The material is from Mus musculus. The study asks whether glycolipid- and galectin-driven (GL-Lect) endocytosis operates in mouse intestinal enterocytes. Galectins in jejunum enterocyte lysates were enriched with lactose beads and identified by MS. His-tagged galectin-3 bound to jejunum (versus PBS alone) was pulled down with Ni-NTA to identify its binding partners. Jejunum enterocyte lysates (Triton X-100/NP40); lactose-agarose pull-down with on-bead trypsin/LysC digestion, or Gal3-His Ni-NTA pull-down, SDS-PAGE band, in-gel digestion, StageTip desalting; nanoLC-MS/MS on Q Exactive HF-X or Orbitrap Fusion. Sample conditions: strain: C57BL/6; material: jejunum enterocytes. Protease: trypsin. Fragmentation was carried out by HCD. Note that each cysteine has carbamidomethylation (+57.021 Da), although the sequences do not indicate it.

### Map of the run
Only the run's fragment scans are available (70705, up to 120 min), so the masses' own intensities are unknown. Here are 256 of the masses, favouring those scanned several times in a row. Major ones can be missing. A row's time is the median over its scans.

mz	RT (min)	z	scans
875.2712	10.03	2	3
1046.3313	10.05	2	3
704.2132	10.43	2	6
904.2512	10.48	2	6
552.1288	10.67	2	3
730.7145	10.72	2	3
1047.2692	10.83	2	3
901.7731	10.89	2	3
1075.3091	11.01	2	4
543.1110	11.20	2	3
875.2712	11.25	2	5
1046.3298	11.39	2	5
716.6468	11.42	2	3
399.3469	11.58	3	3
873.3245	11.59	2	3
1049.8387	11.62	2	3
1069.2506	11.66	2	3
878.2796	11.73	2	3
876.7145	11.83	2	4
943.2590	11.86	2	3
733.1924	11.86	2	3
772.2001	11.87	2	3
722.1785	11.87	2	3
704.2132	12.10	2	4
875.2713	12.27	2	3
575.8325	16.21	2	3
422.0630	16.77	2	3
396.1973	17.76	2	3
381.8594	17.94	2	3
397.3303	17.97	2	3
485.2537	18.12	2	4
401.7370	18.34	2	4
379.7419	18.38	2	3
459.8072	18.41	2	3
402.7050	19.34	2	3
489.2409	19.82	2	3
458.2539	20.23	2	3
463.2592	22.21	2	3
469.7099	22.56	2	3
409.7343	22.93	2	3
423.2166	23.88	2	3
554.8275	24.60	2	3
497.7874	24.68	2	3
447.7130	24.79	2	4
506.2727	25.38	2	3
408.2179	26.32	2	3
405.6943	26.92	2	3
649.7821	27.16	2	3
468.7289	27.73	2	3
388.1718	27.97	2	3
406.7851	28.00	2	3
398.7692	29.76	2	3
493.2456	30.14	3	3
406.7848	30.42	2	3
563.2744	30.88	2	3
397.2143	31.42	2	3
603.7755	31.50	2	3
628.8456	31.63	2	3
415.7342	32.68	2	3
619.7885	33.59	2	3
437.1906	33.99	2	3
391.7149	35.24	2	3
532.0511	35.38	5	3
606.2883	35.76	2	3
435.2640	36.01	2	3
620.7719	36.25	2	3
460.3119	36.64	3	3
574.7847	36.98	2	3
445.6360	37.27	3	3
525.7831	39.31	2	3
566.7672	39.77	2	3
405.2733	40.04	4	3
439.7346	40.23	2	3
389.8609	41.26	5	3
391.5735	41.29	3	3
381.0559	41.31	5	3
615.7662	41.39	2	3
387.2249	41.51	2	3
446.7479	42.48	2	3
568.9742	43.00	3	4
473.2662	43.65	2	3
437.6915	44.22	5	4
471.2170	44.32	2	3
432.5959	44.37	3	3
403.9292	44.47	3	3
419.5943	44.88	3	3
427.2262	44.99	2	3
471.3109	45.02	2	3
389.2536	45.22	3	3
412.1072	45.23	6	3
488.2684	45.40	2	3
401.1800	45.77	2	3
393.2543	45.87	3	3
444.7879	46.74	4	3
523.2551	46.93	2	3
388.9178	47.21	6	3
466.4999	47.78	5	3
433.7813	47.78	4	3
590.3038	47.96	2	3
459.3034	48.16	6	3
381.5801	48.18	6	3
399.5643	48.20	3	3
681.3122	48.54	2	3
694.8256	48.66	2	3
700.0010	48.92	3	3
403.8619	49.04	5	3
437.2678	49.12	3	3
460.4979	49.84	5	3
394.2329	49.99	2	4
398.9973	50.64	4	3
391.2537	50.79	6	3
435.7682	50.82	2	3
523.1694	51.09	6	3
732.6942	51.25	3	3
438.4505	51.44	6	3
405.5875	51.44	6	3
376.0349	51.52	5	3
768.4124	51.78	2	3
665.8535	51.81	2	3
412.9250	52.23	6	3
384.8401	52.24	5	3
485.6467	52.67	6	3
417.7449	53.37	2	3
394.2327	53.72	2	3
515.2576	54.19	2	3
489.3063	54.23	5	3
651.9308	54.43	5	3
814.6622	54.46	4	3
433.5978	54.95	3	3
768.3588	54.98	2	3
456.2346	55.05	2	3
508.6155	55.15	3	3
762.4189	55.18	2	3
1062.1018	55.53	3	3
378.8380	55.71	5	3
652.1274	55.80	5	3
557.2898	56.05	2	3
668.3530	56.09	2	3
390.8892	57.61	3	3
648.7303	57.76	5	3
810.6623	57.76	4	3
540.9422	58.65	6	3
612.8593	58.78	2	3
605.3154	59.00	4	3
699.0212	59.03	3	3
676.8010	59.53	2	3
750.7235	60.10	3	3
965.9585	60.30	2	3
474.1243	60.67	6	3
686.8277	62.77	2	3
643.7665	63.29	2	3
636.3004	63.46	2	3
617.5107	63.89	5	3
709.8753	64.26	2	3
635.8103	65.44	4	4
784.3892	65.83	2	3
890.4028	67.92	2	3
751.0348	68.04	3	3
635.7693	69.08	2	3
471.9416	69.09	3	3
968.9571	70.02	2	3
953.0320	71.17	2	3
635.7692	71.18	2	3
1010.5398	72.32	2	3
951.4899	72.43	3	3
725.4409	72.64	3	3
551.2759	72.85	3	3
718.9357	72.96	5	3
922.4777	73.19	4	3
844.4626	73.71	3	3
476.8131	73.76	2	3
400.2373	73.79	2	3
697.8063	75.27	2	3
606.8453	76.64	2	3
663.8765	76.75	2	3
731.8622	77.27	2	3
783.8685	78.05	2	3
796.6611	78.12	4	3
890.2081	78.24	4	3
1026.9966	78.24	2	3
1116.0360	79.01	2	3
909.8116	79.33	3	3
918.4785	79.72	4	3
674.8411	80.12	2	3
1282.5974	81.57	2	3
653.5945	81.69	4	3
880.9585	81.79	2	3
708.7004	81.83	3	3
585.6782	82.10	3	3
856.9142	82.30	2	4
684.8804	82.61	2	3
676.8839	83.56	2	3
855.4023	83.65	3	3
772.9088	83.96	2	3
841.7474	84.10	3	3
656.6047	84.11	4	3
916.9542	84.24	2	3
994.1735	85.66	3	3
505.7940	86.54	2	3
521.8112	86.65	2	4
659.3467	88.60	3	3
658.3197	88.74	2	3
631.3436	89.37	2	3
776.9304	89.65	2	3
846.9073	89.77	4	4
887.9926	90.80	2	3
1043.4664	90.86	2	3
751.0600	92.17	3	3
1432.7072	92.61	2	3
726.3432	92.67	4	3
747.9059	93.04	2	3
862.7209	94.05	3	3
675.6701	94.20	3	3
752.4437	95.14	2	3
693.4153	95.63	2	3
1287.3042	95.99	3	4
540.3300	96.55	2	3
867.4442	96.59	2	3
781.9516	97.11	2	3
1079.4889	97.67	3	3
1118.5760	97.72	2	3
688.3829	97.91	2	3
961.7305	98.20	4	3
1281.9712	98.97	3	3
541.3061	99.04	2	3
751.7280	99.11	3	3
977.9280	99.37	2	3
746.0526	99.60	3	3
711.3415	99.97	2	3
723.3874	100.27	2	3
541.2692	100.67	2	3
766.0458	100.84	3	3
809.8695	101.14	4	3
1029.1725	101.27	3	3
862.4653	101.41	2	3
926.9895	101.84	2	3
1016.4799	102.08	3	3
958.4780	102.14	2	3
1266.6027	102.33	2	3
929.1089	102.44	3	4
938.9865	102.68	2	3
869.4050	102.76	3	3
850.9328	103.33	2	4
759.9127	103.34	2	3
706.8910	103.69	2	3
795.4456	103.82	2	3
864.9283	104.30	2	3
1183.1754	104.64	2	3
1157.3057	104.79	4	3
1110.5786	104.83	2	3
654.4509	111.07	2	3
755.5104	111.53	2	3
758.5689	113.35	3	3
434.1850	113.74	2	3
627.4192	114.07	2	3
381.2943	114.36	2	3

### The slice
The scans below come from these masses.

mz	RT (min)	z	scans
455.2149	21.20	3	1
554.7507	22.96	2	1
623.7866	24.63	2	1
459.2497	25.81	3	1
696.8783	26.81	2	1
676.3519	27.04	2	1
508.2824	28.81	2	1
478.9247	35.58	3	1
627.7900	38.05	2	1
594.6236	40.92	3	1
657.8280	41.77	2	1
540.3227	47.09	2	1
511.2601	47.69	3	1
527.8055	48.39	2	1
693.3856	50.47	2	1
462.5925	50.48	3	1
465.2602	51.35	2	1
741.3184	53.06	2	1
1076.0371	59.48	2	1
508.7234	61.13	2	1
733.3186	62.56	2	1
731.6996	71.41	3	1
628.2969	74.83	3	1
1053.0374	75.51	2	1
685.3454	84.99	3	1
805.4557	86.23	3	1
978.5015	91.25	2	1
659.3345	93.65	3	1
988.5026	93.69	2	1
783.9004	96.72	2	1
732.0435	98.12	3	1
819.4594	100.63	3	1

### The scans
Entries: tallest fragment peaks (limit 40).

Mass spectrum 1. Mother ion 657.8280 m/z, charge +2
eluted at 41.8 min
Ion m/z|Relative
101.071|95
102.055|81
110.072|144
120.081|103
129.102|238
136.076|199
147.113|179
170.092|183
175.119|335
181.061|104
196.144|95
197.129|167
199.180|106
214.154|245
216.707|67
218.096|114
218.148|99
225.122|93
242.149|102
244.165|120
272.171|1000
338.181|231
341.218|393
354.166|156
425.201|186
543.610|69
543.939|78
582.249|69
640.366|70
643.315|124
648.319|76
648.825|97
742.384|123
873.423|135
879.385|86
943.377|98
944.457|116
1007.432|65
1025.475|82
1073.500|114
Leading candidate: QLEAMVQQDPR (very high)
What each peak is:
101.07 → a1
102.06 → imm. E
175.12 → y1
214.15 → a2
225.12 → b2-NH3
242.15 → b2
272.17 → y2
354.17 → b3-NH3
425.20 → b4-NH3
643.32 → y5
648.83 → precursor-H2O²⁺
742.38 → y6
873.42 → y7
944.46 → y8
1025.48 → b9-H2O
1073.50 → y9

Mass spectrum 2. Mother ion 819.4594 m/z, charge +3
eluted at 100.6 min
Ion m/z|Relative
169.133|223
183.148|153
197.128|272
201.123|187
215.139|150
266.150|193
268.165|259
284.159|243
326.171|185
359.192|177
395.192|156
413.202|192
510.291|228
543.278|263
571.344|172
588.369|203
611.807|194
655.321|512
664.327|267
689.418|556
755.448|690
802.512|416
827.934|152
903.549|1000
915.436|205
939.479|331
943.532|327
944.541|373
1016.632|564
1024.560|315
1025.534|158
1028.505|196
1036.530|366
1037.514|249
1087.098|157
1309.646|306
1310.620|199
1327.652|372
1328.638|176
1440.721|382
Leading candidate: unassigned

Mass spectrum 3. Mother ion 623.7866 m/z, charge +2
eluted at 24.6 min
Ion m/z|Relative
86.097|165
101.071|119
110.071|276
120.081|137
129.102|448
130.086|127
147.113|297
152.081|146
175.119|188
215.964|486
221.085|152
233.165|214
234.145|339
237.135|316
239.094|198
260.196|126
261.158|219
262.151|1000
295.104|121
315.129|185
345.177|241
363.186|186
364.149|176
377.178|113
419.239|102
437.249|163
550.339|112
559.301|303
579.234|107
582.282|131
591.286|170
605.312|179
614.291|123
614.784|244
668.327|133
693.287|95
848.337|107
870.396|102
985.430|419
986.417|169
Leading candidate: (ac)-ISRPGDSDDSR (low)
What each peak is:
86.10 → imm. L/I
175.12 → y1
262.15 → y2
377.18 → y3
579.23 → y5
614.78 → precursor-H2O²⁺
848.34 → y8
870.40 → b8
985.43 → b9

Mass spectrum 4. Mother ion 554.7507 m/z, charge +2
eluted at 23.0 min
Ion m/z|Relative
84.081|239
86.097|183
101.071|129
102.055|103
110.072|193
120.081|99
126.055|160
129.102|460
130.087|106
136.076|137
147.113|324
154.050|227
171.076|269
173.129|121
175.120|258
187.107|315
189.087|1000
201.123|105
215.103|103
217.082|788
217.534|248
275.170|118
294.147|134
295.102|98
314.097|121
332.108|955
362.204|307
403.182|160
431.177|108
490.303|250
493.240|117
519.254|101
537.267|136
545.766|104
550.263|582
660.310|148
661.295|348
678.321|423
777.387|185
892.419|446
Leading candidate: SEDVQGMSQK (very high)
What each peak is:
84.08 → imm. K-NH3
101.07 → imm. Q
102.06 → imm. E
129.10 → y1-H2O
130.09 → y1-NH3
147.11 → y1
187.11 → int. DV-CO
189.09 → a2
215.10 → int. DV
217.08 → b2
275.17 → y2
314.10 → b3-H2O
332.11 → b3
362.20 → y3
403.18 → a4
431.18 → b4
493.24 → y4
550.26 → y5
660.31 → y6-H2O
661.30 → y6-NH3
678.32 → y6
777.39 → y7
892.42 → y8

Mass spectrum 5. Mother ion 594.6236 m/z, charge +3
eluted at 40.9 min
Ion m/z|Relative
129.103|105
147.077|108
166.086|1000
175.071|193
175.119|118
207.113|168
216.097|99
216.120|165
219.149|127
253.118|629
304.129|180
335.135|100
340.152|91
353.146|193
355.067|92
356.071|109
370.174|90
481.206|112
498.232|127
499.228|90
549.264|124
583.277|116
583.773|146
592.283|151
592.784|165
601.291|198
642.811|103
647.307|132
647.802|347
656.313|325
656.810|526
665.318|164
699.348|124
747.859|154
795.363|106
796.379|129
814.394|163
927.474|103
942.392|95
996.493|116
Leading candidate: QGTTQPGHHGLSQISSF (high)
What each peak is:
147.08 → int. SS-CO
166.09 → y1
175.07 → int. SS
216.10 → int. SQ
253.12 → y2
340.15 → y3
370.17 → b4-H2O
498.23 → b5-H2O
549.26 → b11-NH3²⁺
592.28 → b12-H2O²⁺
592.78 → b12-H2O²⁺ iso1
601.29 → b12²⁺
656.31 → b13-H2O²⁺
656.81 → b13-NH3²⁺
665.32 → b13²⁺

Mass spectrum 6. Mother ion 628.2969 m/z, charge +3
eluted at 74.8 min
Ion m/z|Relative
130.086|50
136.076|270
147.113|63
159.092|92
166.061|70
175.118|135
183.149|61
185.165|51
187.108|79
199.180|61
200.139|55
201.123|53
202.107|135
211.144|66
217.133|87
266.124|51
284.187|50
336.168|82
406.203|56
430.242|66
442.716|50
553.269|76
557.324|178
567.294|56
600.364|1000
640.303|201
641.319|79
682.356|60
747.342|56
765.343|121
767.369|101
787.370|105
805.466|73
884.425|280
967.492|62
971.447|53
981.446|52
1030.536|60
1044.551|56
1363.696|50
Leading candidate: (ac)-LHTQDQFSPFSFSSGR (high)
What each peak is:
175.12 → y1
406.20 → y4
442.72 → y8²⁺
553.27 → y5
640.30 → y6
747.34 → b6-H2O
765.34 → b6
787.37 → y7
884.43 → y8
971.45 → y9
981.45 → b8-H2O

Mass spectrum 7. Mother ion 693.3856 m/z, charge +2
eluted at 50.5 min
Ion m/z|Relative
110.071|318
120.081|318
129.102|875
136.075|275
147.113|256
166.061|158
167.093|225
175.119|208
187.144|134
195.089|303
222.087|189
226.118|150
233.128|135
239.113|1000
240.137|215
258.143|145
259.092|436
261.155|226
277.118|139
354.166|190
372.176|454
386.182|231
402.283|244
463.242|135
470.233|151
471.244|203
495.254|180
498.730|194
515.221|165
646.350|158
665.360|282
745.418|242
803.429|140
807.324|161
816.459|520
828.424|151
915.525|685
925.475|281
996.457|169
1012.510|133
Leading candidate: EELVVAVEDVRK (very high)
What each peak is:
129.10 → y1-H2O
147.11 → y1
259.09 → b2
354.17 → b3-H2O
372.18 → b3
402.28 → y3
471.24 → b4
646.35 → y5
745.42 → y6
816.46 → y7
915.53 → y8

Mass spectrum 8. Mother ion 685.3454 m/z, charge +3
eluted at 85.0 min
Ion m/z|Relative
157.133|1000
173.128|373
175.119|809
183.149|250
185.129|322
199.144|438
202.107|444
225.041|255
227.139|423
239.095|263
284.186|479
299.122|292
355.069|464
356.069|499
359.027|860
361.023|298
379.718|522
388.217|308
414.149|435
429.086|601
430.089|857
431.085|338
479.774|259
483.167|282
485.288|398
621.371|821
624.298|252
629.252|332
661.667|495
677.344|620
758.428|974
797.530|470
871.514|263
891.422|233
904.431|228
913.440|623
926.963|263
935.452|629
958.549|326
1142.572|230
Leading candidate: ALGGASGGYTTGPEPLVSLLR, carrying a calcium ion in place of two protons (+37.947 Da) at an undetermined site (low)
What each peak is:
157.13 → a2
175.12 → y1
185.13 → b2
661.67 → y20³⁺
797.53 → y7
935.45 → y19²⁺

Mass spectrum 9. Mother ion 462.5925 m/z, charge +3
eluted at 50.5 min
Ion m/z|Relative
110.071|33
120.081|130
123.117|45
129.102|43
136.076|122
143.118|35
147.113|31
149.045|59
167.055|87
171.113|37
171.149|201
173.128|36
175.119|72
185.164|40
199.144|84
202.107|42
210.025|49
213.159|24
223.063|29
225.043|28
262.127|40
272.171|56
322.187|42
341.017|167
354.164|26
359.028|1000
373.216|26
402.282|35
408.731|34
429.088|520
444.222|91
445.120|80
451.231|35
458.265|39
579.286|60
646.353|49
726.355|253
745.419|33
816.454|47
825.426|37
The same neutral mass as scan 7, in a different charge state and at about the same time. Shared peaks include scan 7's y1, y3, y5, y6 and y7.
Leading candidate: EELVVAVEDVRK (high)
What each peak is:
129.10 → y1-H2O
147.11 → y1
354.16 → b3-H2O
373.22 → y6²⁺
402.28 → y3
408.73 → y7²⁺
458.27 → y8²⁺
646.35 → y5
745.42 → y6
816.45 → y7
Another precursor seems to contribute: VVFQEFR, 2+, precursor 462.75. Ions: y1 175.12, b2 199.14, y2 322.19, y3 451.23, y4 579.29, y5 726.36, y6 825.43

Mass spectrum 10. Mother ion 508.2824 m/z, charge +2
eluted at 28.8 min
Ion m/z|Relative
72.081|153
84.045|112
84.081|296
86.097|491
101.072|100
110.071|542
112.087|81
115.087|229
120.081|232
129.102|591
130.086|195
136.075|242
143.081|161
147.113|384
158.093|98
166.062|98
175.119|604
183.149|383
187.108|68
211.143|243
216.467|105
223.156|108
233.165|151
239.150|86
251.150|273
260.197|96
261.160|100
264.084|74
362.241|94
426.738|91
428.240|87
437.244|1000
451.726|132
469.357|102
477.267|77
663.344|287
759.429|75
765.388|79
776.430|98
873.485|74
Leading candidate: AAPLWDSKK (very high)
What each peak is:
84.08 → imm. K-NH3
86.10 → imm. L/I
115.09 → a2
129.10 → y1-H2O
130.09 → y1-NH3
143.08 → b2
147.11 → y1
362.24 → y3
428.24 → y7-H2O²⁺
437.24 → y7²⁺
477.27 → y4
663.34 → y5
776.43 → y6
873.49 → y7

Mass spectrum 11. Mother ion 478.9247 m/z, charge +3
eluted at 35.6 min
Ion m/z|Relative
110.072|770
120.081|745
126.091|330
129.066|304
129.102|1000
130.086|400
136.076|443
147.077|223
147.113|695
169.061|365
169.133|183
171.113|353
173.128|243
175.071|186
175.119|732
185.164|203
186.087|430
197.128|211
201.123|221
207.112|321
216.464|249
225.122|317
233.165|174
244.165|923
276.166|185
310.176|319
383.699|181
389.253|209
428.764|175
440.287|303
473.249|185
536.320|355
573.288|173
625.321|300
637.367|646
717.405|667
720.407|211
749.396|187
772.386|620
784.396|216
Leading candidate: (ac)-KISSDLDGHPVPK (high)
What each peak is:
110.07 → imm. H
129.10 → y1-H2O
130.09 → y1-NH3
147.11 → y1
171.11 → b1
244.17 → y2
440.29 → y4
473.25 → precursor-NH3³⁺
573.29 → b5
749.40 → y7

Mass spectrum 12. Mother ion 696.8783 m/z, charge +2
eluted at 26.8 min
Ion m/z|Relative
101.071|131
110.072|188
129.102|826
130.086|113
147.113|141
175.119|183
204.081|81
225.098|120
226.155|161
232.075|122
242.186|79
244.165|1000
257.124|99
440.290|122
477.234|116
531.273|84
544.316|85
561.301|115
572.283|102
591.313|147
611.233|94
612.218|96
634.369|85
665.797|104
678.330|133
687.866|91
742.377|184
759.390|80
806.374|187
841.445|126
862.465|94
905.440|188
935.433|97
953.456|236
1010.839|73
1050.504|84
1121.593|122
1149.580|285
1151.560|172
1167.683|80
Compared with scan 11, this peptide measures about 42.01 Da lighter. Shared peaks include that scan's y1, y2 and y4. Shifted by that mass: scan 11's b5 to 531.27.
Leading candidate: KISSDLDGHPVPK (very high)
What each peak is:
110.07 → imm. H
129.10 → y1-H2O
130.09 → y1-NH3
147.11 → y1
226.16 → y2-H2O
242.19 → b2
244.17 → y2
440.29 → y4
477.23 → b9²⁺
531.27 → b5
634.37 → y6
687.87 → precursor-H2O²⁺
759.39 → b7
862.47 → y8
935.43 → b9-H2O
953.46 → b9
1050.50 → b10
1121.59 → a11
1149.58 → b11
1151.56 → y11

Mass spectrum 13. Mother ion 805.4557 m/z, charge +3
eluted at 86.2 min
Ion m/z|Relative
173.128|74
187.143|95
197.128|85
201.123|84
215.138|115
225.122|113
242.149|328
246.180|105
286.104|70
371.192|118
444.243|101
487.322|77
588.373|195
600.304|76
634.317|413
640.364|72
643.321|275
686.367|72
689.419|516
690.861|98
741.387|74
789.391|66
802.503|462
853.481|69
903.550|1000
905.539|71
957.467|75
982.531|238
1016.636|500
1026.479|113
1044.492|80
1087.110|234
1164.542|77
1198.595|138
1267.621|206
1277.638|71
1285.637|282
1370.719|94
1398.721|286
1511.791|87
Leading candidate: LQELNRVESESLLTLTTQLVK (very high)
What each peak is:
173.13 → int. SL-CO
187.14 → int. LT-CO
197.13 → int. LT-H2O
201.12 → int. SL
215.14 → int. LT
225.12 → b2-NH3
242.15 → b2
246.18 → y2
371.19 → b3
444.24 → int. LTTQ
487.32 → y4
588.37 → y5
634.32 → b11-H2O²⁺
643.32 → b11²⁺
689.42 → y6
690.86 → b12-H2O²⁺
802.50 → y7
853.48 → b7
903.55 → y8
982.53 → b8
1016.64 → y9
1087.11 → y19²⁺
1198.60 → b10
1267.62 → b11-H2O
1285.64 → b11
1370.72 → a12
1398.72 → b12
1511.79 → b13

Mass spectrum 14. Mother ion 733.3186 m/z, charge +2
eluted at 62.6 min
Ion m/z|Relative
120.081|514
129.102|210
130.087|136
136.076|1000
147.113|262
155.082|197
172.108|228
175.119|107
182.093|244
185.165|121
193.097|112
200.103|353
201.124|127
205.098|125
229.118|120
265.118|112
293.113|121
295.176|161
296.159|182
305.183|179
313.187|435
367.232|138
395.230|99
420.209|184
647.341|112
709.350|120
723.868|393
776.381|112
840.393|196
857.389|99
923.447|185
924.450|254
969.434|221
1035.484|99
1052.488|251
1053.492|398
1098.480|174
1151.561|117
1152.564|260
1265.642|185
Leading candidate: FGYEEMDNGYLK (very high)
What each peak is:
120.08 → imm. F
129.10 → y1-H2O
130.09 → y1-NH3
136.08 → imm. Y
147.11 → y1
205.10 → b2
709.35 → y6
840.39 → y7
969.43 → y8
1098.48 → y9

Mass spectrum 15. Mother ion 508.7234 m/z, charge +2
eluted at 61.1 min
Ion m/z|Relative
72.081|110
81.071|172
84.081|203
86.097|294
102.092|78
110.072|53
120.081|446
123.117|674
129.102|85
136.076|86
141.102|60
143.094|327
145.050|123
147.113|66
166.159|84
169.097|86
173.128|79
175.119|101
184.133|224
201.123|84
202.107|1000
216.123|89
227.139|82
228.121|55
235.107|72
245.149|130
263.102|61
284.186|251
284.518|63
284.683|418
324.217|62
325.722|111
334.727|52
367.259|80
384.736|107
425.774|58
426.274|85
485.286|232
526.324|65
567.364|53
Leading candidate: unidentified

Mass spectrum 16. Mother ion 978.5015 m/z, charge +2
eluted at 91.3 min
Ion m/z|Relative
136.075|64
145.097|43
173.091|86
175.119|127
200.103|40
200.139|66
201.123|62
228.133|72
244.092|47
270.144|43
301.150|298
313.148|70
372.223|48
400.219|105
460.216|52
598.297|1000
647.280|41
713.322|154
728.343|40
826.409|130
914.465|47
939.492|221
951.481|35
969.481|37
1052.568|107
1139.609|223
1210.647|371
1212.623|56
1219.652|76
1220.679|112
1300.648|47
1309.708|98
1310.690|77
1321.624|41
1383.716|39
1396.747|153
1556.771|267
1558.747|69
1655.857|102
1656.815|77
Leading candidate: TAQVCSVASLLLDPYYR (very high)
What each peak is:
136.08 → imm. Y
145.10 → a2
173.09 → b2
175.12 → y1
200.10 → int. AQ
200.14 → int. QV-CO
201.12 → int. SL
228.13 → int. QV
301.15 → b3
372.22 → a4
400.22 → b4
598.30 → y4
647.28 → b6
713.32 → y5
728.34 → b7-H2O
826.41 → y6
939.49 → y7
1052.57 → y8
1139.61 → y9
1210.65 → y10
1309.71 → y11
1396.75 → y12
1556.77 → y13
1655.86 → y14

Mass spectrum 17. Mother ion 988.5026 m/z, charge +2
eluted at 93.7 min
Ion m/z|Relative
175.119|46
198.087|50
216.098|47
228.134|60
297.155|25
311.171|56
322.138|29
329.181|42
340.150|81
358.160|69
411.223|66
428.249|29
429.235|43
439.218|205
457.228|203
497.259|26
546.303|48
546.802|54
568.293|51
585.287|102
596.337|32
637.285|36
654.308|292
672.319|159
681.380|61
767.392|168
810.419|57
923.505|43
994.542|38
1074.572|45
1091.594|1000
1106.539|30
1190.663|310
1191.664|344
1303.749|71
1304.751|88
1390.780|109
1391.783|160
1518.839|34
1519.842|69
Leading candidate: TNGSSPLLVAAWGACTLTR picked at isotope +1 (very low); alternatively TN(deam)GSSPLLVAAWGACTLTR (very low); alternatively RYFTACQQVSSLMKTR (very low)
What each peak is under the best match:
175.12 → y1
198.09 → b2-H2O
216.10 → b2
1106.54 → y10

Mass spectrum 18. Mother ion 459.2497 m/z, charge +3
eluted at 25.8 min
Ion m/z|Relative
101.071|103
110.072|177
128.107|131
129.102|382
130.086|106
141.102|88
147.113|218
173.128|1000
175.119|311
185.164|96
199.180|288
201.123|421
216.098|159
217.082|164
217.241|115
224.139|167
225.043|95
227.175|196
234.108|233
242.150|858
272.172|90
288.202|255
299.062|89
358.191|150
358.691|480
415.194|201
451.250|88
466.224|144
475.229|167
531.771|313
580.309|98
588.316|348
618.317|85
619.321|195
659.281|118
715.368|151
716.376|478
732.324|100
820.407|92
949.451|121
Leading candidate: SLLLECDKNKR (very high)
What each peak is:
173.13 → a2
175.12 → y1
201.12 → b2
466.22 → y7-H2O²⁺
475.23 → y7²⁺
531.77 → y8²⁺
588.32 → y9²⁺
820.41 → y6
949.45 → y7

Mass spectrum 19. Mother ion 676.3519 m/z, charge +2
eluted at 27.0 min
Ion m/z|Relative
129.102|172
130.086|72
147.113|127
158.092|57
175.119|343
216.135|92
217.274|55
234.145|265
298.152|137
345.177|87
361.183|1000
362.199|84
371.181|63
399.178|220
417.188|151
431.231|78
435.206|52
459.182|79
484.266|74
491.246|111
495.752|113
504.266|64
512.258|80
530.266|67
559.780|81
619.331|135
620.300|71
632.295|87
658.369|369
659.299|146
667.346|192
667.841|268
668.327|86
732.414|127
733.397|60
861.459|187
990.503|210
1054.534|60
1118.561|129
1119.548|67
Leading candidate: (+26)-RDHALLEEQSK (moderate)
What each peak is:
129.10 → y1-H2O
130.09 → y1-NH3
147.11 → y1
216.14 → y2-H2O
234.15 → y2
298.15 → b2
345.18 → y3-NH3
362.20 → y3
431.23 → b7²⁺
435.21 → b3
491.25 → y4
495.75 → b8²⁺
559.78 → b9²⁺
619.33 → b5
667.35 → precursor-H2O²⁺
667.84 → precursor-NH3²⁺
732.41 → b6
861.46 → b7
990.50 → b8
1118.56 → b9

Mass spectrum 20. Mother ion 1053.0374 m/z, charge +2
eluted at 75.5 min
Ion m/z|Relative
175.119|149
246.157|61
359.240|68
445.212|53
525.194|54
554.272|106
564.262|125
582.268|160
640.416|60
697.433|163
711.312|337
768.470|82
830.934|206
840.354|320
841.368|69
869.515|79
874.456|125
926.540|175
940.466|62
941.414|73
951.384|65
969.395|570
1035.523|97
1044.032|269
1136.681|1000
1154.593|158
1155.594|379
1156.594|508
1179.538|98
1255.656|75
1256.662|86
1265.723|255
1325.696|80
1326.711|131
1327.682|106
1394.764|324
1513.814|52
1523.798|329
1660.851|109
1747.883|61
Leading candidate: (+26)-ISMSHEEEPLGTAGPLALAR (high)
What each peak is:
175.12 → y1
246.16 → y2
359.24 → y3
445.21 → b4
525.19 → int. HEEE
554.27 → a5
564.26 → b5-H2O
582.27 → b5
640.42 → y6
697.43 → y7
711.31 → b6
768.47 → y8
830.93 → y16²⁺
840.35 → b7
869.52 → y9
874.46 → y17²⁺
926.54 → y10
951.38 → b8-H2O
969.40 → b8
1044.03 → precursor-H2O²⁺
1136.68 → y12
1179.54 → b10
1265.72 → y13
1394.76 → y14
1523.80 → y15
1660.85 → y16
1747.88 → y17

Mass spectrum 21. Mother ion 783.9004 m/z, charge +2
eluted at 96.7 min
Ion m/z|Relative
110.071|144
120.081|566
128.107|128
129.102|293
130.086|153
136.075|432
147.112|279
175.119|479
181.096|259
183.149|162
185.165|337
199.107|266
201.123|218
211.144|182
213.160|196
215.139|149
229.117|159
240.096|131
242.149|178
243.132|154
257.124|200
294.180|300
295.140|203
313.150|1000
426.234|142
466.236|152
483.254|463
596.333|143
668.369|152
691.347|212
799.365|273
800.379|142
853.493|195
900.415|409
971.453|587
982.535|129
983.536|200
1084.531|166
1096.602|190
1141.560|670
Leading candidate: (ac)-VGNLGLATSFFNER (high)
What each peak is:
120.08 → imm. F
175.12 → y1
181.10 → b2-H2O
199.11 → b2
242.15 → int. GLA
295.14 → b3-H2O
313.15 → b3
426.23 → b4
466.24 → b5-NH3
483.25 → b5
596.33 → b6
799.37 → y6
900.42 → y7
971.45 → y8
1084.53 → y9
1141.56 → y10

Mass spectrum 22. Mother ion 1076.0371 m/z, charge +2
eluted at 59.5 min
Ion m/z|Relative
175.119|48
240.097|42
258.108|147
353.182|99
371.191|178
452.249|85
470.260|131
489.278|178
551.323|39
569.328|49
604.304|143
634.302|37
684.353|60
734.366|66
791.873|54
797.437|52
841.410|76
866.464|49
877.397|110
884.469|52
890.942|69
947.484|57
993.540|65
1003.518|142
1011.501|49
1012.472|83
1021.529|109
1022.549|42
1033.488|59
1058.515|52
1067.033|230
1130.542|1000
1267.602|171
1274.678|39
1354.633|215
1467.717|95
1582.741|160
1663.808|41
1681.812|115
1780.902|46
Leading candidate: EQIVVDLSHPGVSADDQVSR (very high)
What each peak is:
175.12 → y1
240.10 → b2-H2O
258.11 → b2
353.18 → b3-H2O
371.19 → b3
452.25 → b4-H2O
470.26 → b4
489.28 → y4
551.32 → b5-H2O
569.33 → b5
604.30 → y5
634.30 → y12²⁺
684.35 → b6
734.37 → y14²⁺
791.87 → y15²⁺
797.44 → b7
841.41 → y16²⁺
866.46 → b8-H2O
877.40 → y8
884.47 → b8
890.94 → y17²⁺
947.48 → y18²⁺
993.54 → a9
1003.52 → b9-H2O
1021.53 → b9
1033.49 → y10
1067.03 → precursor-H2O²⁺
1130.54 → y11
1267.60 → y12
1274.68 → b12
1354.63 → y13
1467.72 → y14
1582.74 → y15
1663.81 → y16-H2O
1681.81 → y16

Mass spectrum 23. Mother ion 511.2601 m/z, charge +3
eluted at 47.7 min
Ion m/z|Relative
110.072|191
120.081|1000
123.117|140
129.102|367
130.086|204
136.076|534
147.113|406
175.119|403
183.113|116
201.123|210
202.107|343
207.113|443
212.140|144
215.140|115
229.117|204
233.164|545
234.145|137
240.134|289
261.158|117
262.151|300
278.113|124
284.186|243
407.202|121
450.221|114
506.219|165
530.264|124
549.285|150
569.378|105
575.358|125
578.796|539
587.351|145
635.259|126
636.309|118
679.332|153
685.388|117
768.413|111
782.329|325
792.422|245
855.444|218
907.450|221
Leading candidate: FLDPGFSSHQAVAR (high)
What each peak is:
110.07 → imm. H
120.08 → imm. F
175.12 → y1
233.16 → a2
261.16 → b2
530.26 → b5
578.80 → y11²⁺
636.31 → y12²⁺
679.33 → b13²⁺
768.41 → y7
855.44 → y8

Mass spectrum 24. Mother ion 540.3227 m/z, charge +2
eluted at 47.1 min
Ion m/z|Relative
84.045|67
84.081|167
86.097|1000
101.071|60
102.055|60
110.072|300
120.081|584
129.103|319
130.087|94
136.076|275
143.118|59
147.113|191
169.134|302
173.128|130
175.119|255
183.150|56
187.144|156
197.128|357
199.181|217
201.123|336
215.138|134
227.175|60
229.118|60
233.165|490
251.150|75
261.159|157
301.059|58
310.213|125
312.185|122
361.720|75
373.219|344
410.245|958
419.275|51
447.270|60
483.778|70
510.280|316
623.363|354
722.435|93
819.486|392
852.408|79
Leading candidate: LFPVLHPTR (very high)
What each peak is:
86.10 → imm. L/I
110.07 → imm. H
120.08 → imm. F
169.13 → int. PV-CO
175.12 → y1
197.13 → int. PV
233.17 → a2
251.15 → int. LH
261.16 → b2
310.21 → int. PVL
312.19 → y5²⁺
361.72 → y6²⁺
373.22 → y3
410.25 → y7²⁺
447.27 → int. PVLH
483.78 → y8²⁺
510.28 → y4
623.36 → y5
722.44 → y6
819.49 → y7

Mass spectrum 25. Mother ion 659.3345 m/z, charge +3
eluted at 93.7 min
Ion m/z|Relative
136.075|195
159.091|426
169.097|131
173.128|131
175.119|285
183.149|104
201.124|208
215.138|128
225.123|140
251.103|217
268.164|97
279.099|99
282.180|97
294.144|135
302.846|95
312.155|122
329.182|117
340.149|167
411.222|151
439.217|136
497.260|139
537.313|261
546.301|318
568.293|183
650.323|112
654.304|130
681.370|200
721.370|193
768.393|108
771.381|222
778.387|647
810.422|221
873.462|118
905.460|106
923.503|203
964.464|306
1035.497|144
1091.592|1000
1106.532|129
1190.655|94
Leading candidate: TN(deam)GSSPLLVAAWGACTLTR (moderate)
What each peak is:
159.09 → imm. W
175.12 → y1
650.32 → y5
721.37 → y6
771.38 → b8
778.39 → y7
964.46 → y8
1035.50 → y9
1106.53 → y10

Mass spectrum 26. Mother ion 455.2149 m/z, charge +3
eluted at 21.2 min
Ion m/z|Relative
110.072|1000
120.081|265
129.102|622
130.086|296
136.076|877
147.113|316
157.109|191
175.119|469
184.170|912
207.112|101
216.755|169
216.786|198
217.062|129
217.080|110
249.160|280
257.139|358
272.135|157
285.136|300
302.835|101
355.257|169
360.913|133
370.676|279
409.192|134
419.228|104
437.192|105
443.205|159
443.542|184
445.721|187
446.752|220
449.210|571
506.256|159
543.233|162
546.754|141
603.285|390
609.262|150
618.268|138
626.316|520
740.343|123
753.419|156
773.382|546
Leading candidate: no peptide assigned

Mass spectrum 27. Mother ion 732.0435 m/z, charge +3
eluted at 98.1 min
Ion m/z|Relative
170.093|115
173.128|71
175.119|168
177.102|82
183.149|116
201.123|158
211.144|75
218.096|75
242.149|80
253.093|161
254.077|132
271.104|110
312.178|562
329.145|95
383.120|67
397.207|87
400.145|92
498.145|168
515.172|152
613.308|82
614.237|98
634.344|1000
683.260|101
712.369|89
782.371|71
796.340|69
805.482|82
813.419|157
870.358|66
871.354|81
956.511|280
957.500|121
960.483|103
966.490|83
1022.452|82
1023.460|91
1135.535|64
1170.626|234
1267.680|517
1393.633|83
Leading candidate: (ac)-NNEDVSIIPPLFTVSVDHR (moderate)
What each peak is:
173.13 → int. SI-CO
175.12 → y1
183.15 → int. IP-CO
201.12 → int. SI
211.14 → int. IP
253.09 → b2-H2O
254.08 → b2-NH3
271.10 → b2
312.18 → y2
383.12 → b3-NH3
400.15 → b3
498.15 → b4-NH3
515.17 → b4
613.31 → y5
614.24 → b5
634.34 → y11²⁺
683.26 → b6-H2O
712.37 → y6
796.34 → b7-H2O
813.42 → y7
960.48 → y8
1170.63 → y10
1267.68 → y11

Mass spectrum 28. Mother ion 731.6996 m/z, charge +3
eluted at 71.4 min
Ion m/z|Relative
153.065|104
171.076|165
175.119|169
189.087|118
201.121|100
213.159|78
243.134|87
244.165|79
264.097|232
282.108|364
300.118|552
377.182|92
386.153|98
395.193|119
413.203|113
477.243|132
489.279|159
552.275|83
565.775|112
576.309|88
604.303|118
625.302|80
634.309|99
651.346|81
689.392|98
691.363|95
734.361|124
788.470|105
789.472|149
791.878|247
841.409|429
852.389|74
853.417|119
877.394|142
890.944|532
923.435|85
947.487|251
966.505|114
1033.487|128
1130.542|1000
Compared with scan 22, this peptide measures about 42.02 Da heavier. The peaks in common include that scan's y10, y11, y12²⁺, y14²⁺, y15²⁺, y16²⁺, y17²⁺ and y18²⁺. Shifted by that mass: that scan's b2 to 300.12, b3 to 413.20.
Leading candidate: (ac)-EQIVVDLSHPGVSADDQVSR (moderate)
What each peak is:
175.12 → y1
201.12 → int. LS
213.16 → int. IV
282.11 → b2-H2O
300.12 → b2
395.19 → b3-H2O
413.20 → b3
489.28 → y4
565.78 → y11²⁺
604.30 → y5
625.30 → y12-H2O²⁺
634.31 → y12²⁺
734.36 → y14²⁺
791.88 → y15²⁺
841.41 → y16²⁺
877.39 → y8
890.94 → y17²⁺
947.49 → y18²⁺
1033.49 → y10
1130.54 → y11

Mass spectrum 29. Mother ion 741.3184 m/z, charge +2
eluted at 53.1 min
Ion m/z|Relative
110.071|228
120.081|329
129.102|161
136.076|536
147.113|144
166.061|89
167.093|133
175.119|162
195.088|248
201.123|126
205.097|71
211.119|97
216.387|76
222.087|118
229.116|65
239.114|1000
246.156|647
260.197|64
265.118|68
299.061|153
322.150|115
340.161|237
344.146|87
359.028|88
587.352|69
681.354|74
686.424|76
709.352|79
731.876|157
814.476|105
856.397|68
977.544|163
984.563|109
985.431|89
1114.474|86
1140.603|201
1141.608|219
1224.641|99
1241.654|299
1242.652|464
Relative to scan 14, the neutral mass is about 16.00 Da heavier. The peaks in common include that scan's b2, y1 and y6. Moved by the same mass: scan 14's y8 to 985.43, y9 to 1114.47.
Leading candidate: FGYEEM(ox)DNGYLK (very high)
What each peak is:
120.08 → imm. F
129.10 → y1-H2O
136.08 → imm. Y
147.11 → y1
205.10 → b2
260.20 → y2
709.35 → y6
985.43 → y8
1114.47 → y9
Another precursor seems to contribute: THTYYQVLIDAR, 2+, precursor 740.38. Ions: y1 175.12, b2 239.11, y2 246.16, b3 340.16, y5 587.35, y6 686.42, y7 814.48, y8 977.54, y9 1140.60, y10 1241.65

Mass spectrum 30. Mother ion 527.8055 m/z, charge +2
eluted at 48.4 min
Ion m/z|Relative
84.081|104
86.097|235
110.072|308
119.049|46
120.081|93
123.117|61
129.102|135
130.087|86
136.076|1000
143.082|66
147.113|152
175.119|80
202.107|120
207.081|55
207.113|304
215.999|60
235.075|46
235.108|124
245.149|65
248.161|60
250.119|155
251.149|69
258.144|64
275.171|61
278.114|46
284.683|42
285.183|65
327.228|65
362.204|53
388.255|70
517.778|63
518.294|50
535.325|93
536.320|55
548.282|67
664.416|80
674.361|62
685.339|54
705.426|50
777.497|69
Leading candidate: NYLTIFRK (high)
What each peak is:
84.08 → imm. K-NH3
86.10 → imm. L/I
120.08 → imm. F
129.10 → y1-H2O
130.09 → y1-NH3
136.08 → imm. Y
147.11 → y1
250.12 → a2
278.11 → b2
664.42 → y5
777.50 → y6

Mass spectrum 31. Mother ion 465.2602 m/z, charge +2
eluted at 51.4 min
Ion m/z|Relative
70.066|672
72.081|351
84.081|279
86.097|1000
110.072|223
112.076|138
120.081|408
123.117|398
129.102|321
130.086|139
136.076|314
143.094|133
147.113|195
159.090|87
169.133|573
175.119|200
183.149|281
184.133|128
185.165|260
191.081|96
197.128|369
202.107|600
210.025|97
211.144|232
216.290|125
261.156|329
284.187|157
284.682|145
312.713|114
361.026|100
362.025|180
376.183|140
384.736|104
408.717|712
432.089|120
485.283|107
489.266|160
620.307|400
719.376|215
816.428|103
Leading candidate: LPVMLDGGK (very high)
What each peak is:
70.07 → imm. P
72.08 → imm. V
84.08 → imm. K-NH3
86.10 → imm. L/I
129.10 → y1-H2O
130.09 → y1-NH3
147.11 → y1
169.13 → int. PV-CO
183.15 → a2
197.13 → int. PV
211.14 → b2
261.16 → y3
376.18 → y4
408.72 → y8²⁺
489.27 → y5
620.31 → y6
719.38 → y7
816.43 → y8

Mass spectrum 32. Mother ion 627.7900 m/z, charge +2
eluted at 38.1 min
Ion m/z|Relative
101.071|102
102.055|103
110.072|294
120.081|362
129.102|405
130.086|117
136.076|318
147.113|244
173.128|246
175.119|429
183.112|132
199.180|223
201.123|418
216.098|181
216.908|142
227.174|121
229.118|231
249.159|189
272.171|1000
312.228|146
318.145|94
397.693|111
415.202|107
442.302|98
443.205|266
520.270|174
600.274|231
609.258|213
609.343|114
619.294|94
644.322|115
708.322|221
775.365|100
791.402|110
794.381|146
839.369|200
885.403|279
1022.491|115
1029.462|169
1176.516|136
Leading candidate: LSSQMADDM(ox)LK (high)
What each peak is:
101.07 → imm. Q
129.10 → y1-H2O
130.09 → y1-NH3
147.11 → y1
173.13 → a2
183.11 → b2-H2O
201.12 → b2
600.27 → b6-H2O
644.32 → y6-CH4SO
708.32 → y6
775.37 → y7-CH4SO
839.37 → y7

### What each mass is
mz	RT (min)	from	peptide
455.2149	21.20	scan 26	unlabelled
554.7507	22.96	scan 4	SEDVQGMSQK
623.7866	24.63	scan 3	(ac)-ISRPGDSDDSR (uncertain)
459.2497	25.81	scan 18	SLLLECDKNKR
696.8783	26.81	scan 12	KISSDLDGHPVPK
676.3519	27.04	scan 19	(+26)-RDHALLEEQSK (uncertain)
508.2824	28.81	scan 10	AAPLWDSKK
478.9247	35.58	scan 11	(ac)-KISSDLDGHPVPK
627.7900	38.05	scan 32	LSSQMADDM(ox)LK
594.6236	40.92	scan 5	QGTTQPGHHGLSQISSF
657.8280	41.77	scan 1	QLEAMVQQDPR
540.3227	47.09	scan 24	LFPVLHPTR
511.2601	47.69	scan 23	FLDPGFSSHQAVAR
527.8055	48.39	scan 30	NYLTIFRK
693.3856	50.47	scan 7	EELVVAVEDVRK
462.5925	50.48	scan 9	EELVVAVEDVRK
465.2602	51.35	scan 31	LPVMLDGGK
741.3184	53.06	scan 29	FGYEEM(ox)DNGYLK
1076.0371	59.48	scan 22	EQIVVDLSHPGVSADDQVSR
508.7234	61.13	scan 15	unlabelled
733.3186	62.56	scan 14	FGYEEMDNGYLK
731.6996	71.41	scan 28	(ac)-EQIVVDLSHPGVSADDQVSR (uncertain)
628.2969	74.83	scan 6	(ac)-LHTQDQFSPFSFSSGR
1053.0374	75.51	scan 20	(+26)-ISMSHEEEPLGTAGPLALAR
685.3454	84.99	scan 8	ALGGASGGYTTGPEPLVSLLR with a calcium ion in place of two protons (+37.947 Da); the site is not settled (only a guess)
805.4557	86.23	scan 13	LQELNRVESESLLTLTTQLVK
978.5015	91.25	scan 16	TAQVCSVASLLLDPYYR
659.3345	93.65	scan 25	TN(deam)GSSPLLVAAWGACTLTR (uncertain)
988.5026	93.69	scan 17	TNGSSPLLVAAWGACTLTR picked at isotope +1 (only a guess)
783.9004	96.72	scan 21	(ac)-VGNLGLATSFFNER
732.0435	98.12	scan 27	(ac)-NNEDVSIIPPLFTVSVDHR (uncertain)
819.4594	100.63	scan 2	unlabelled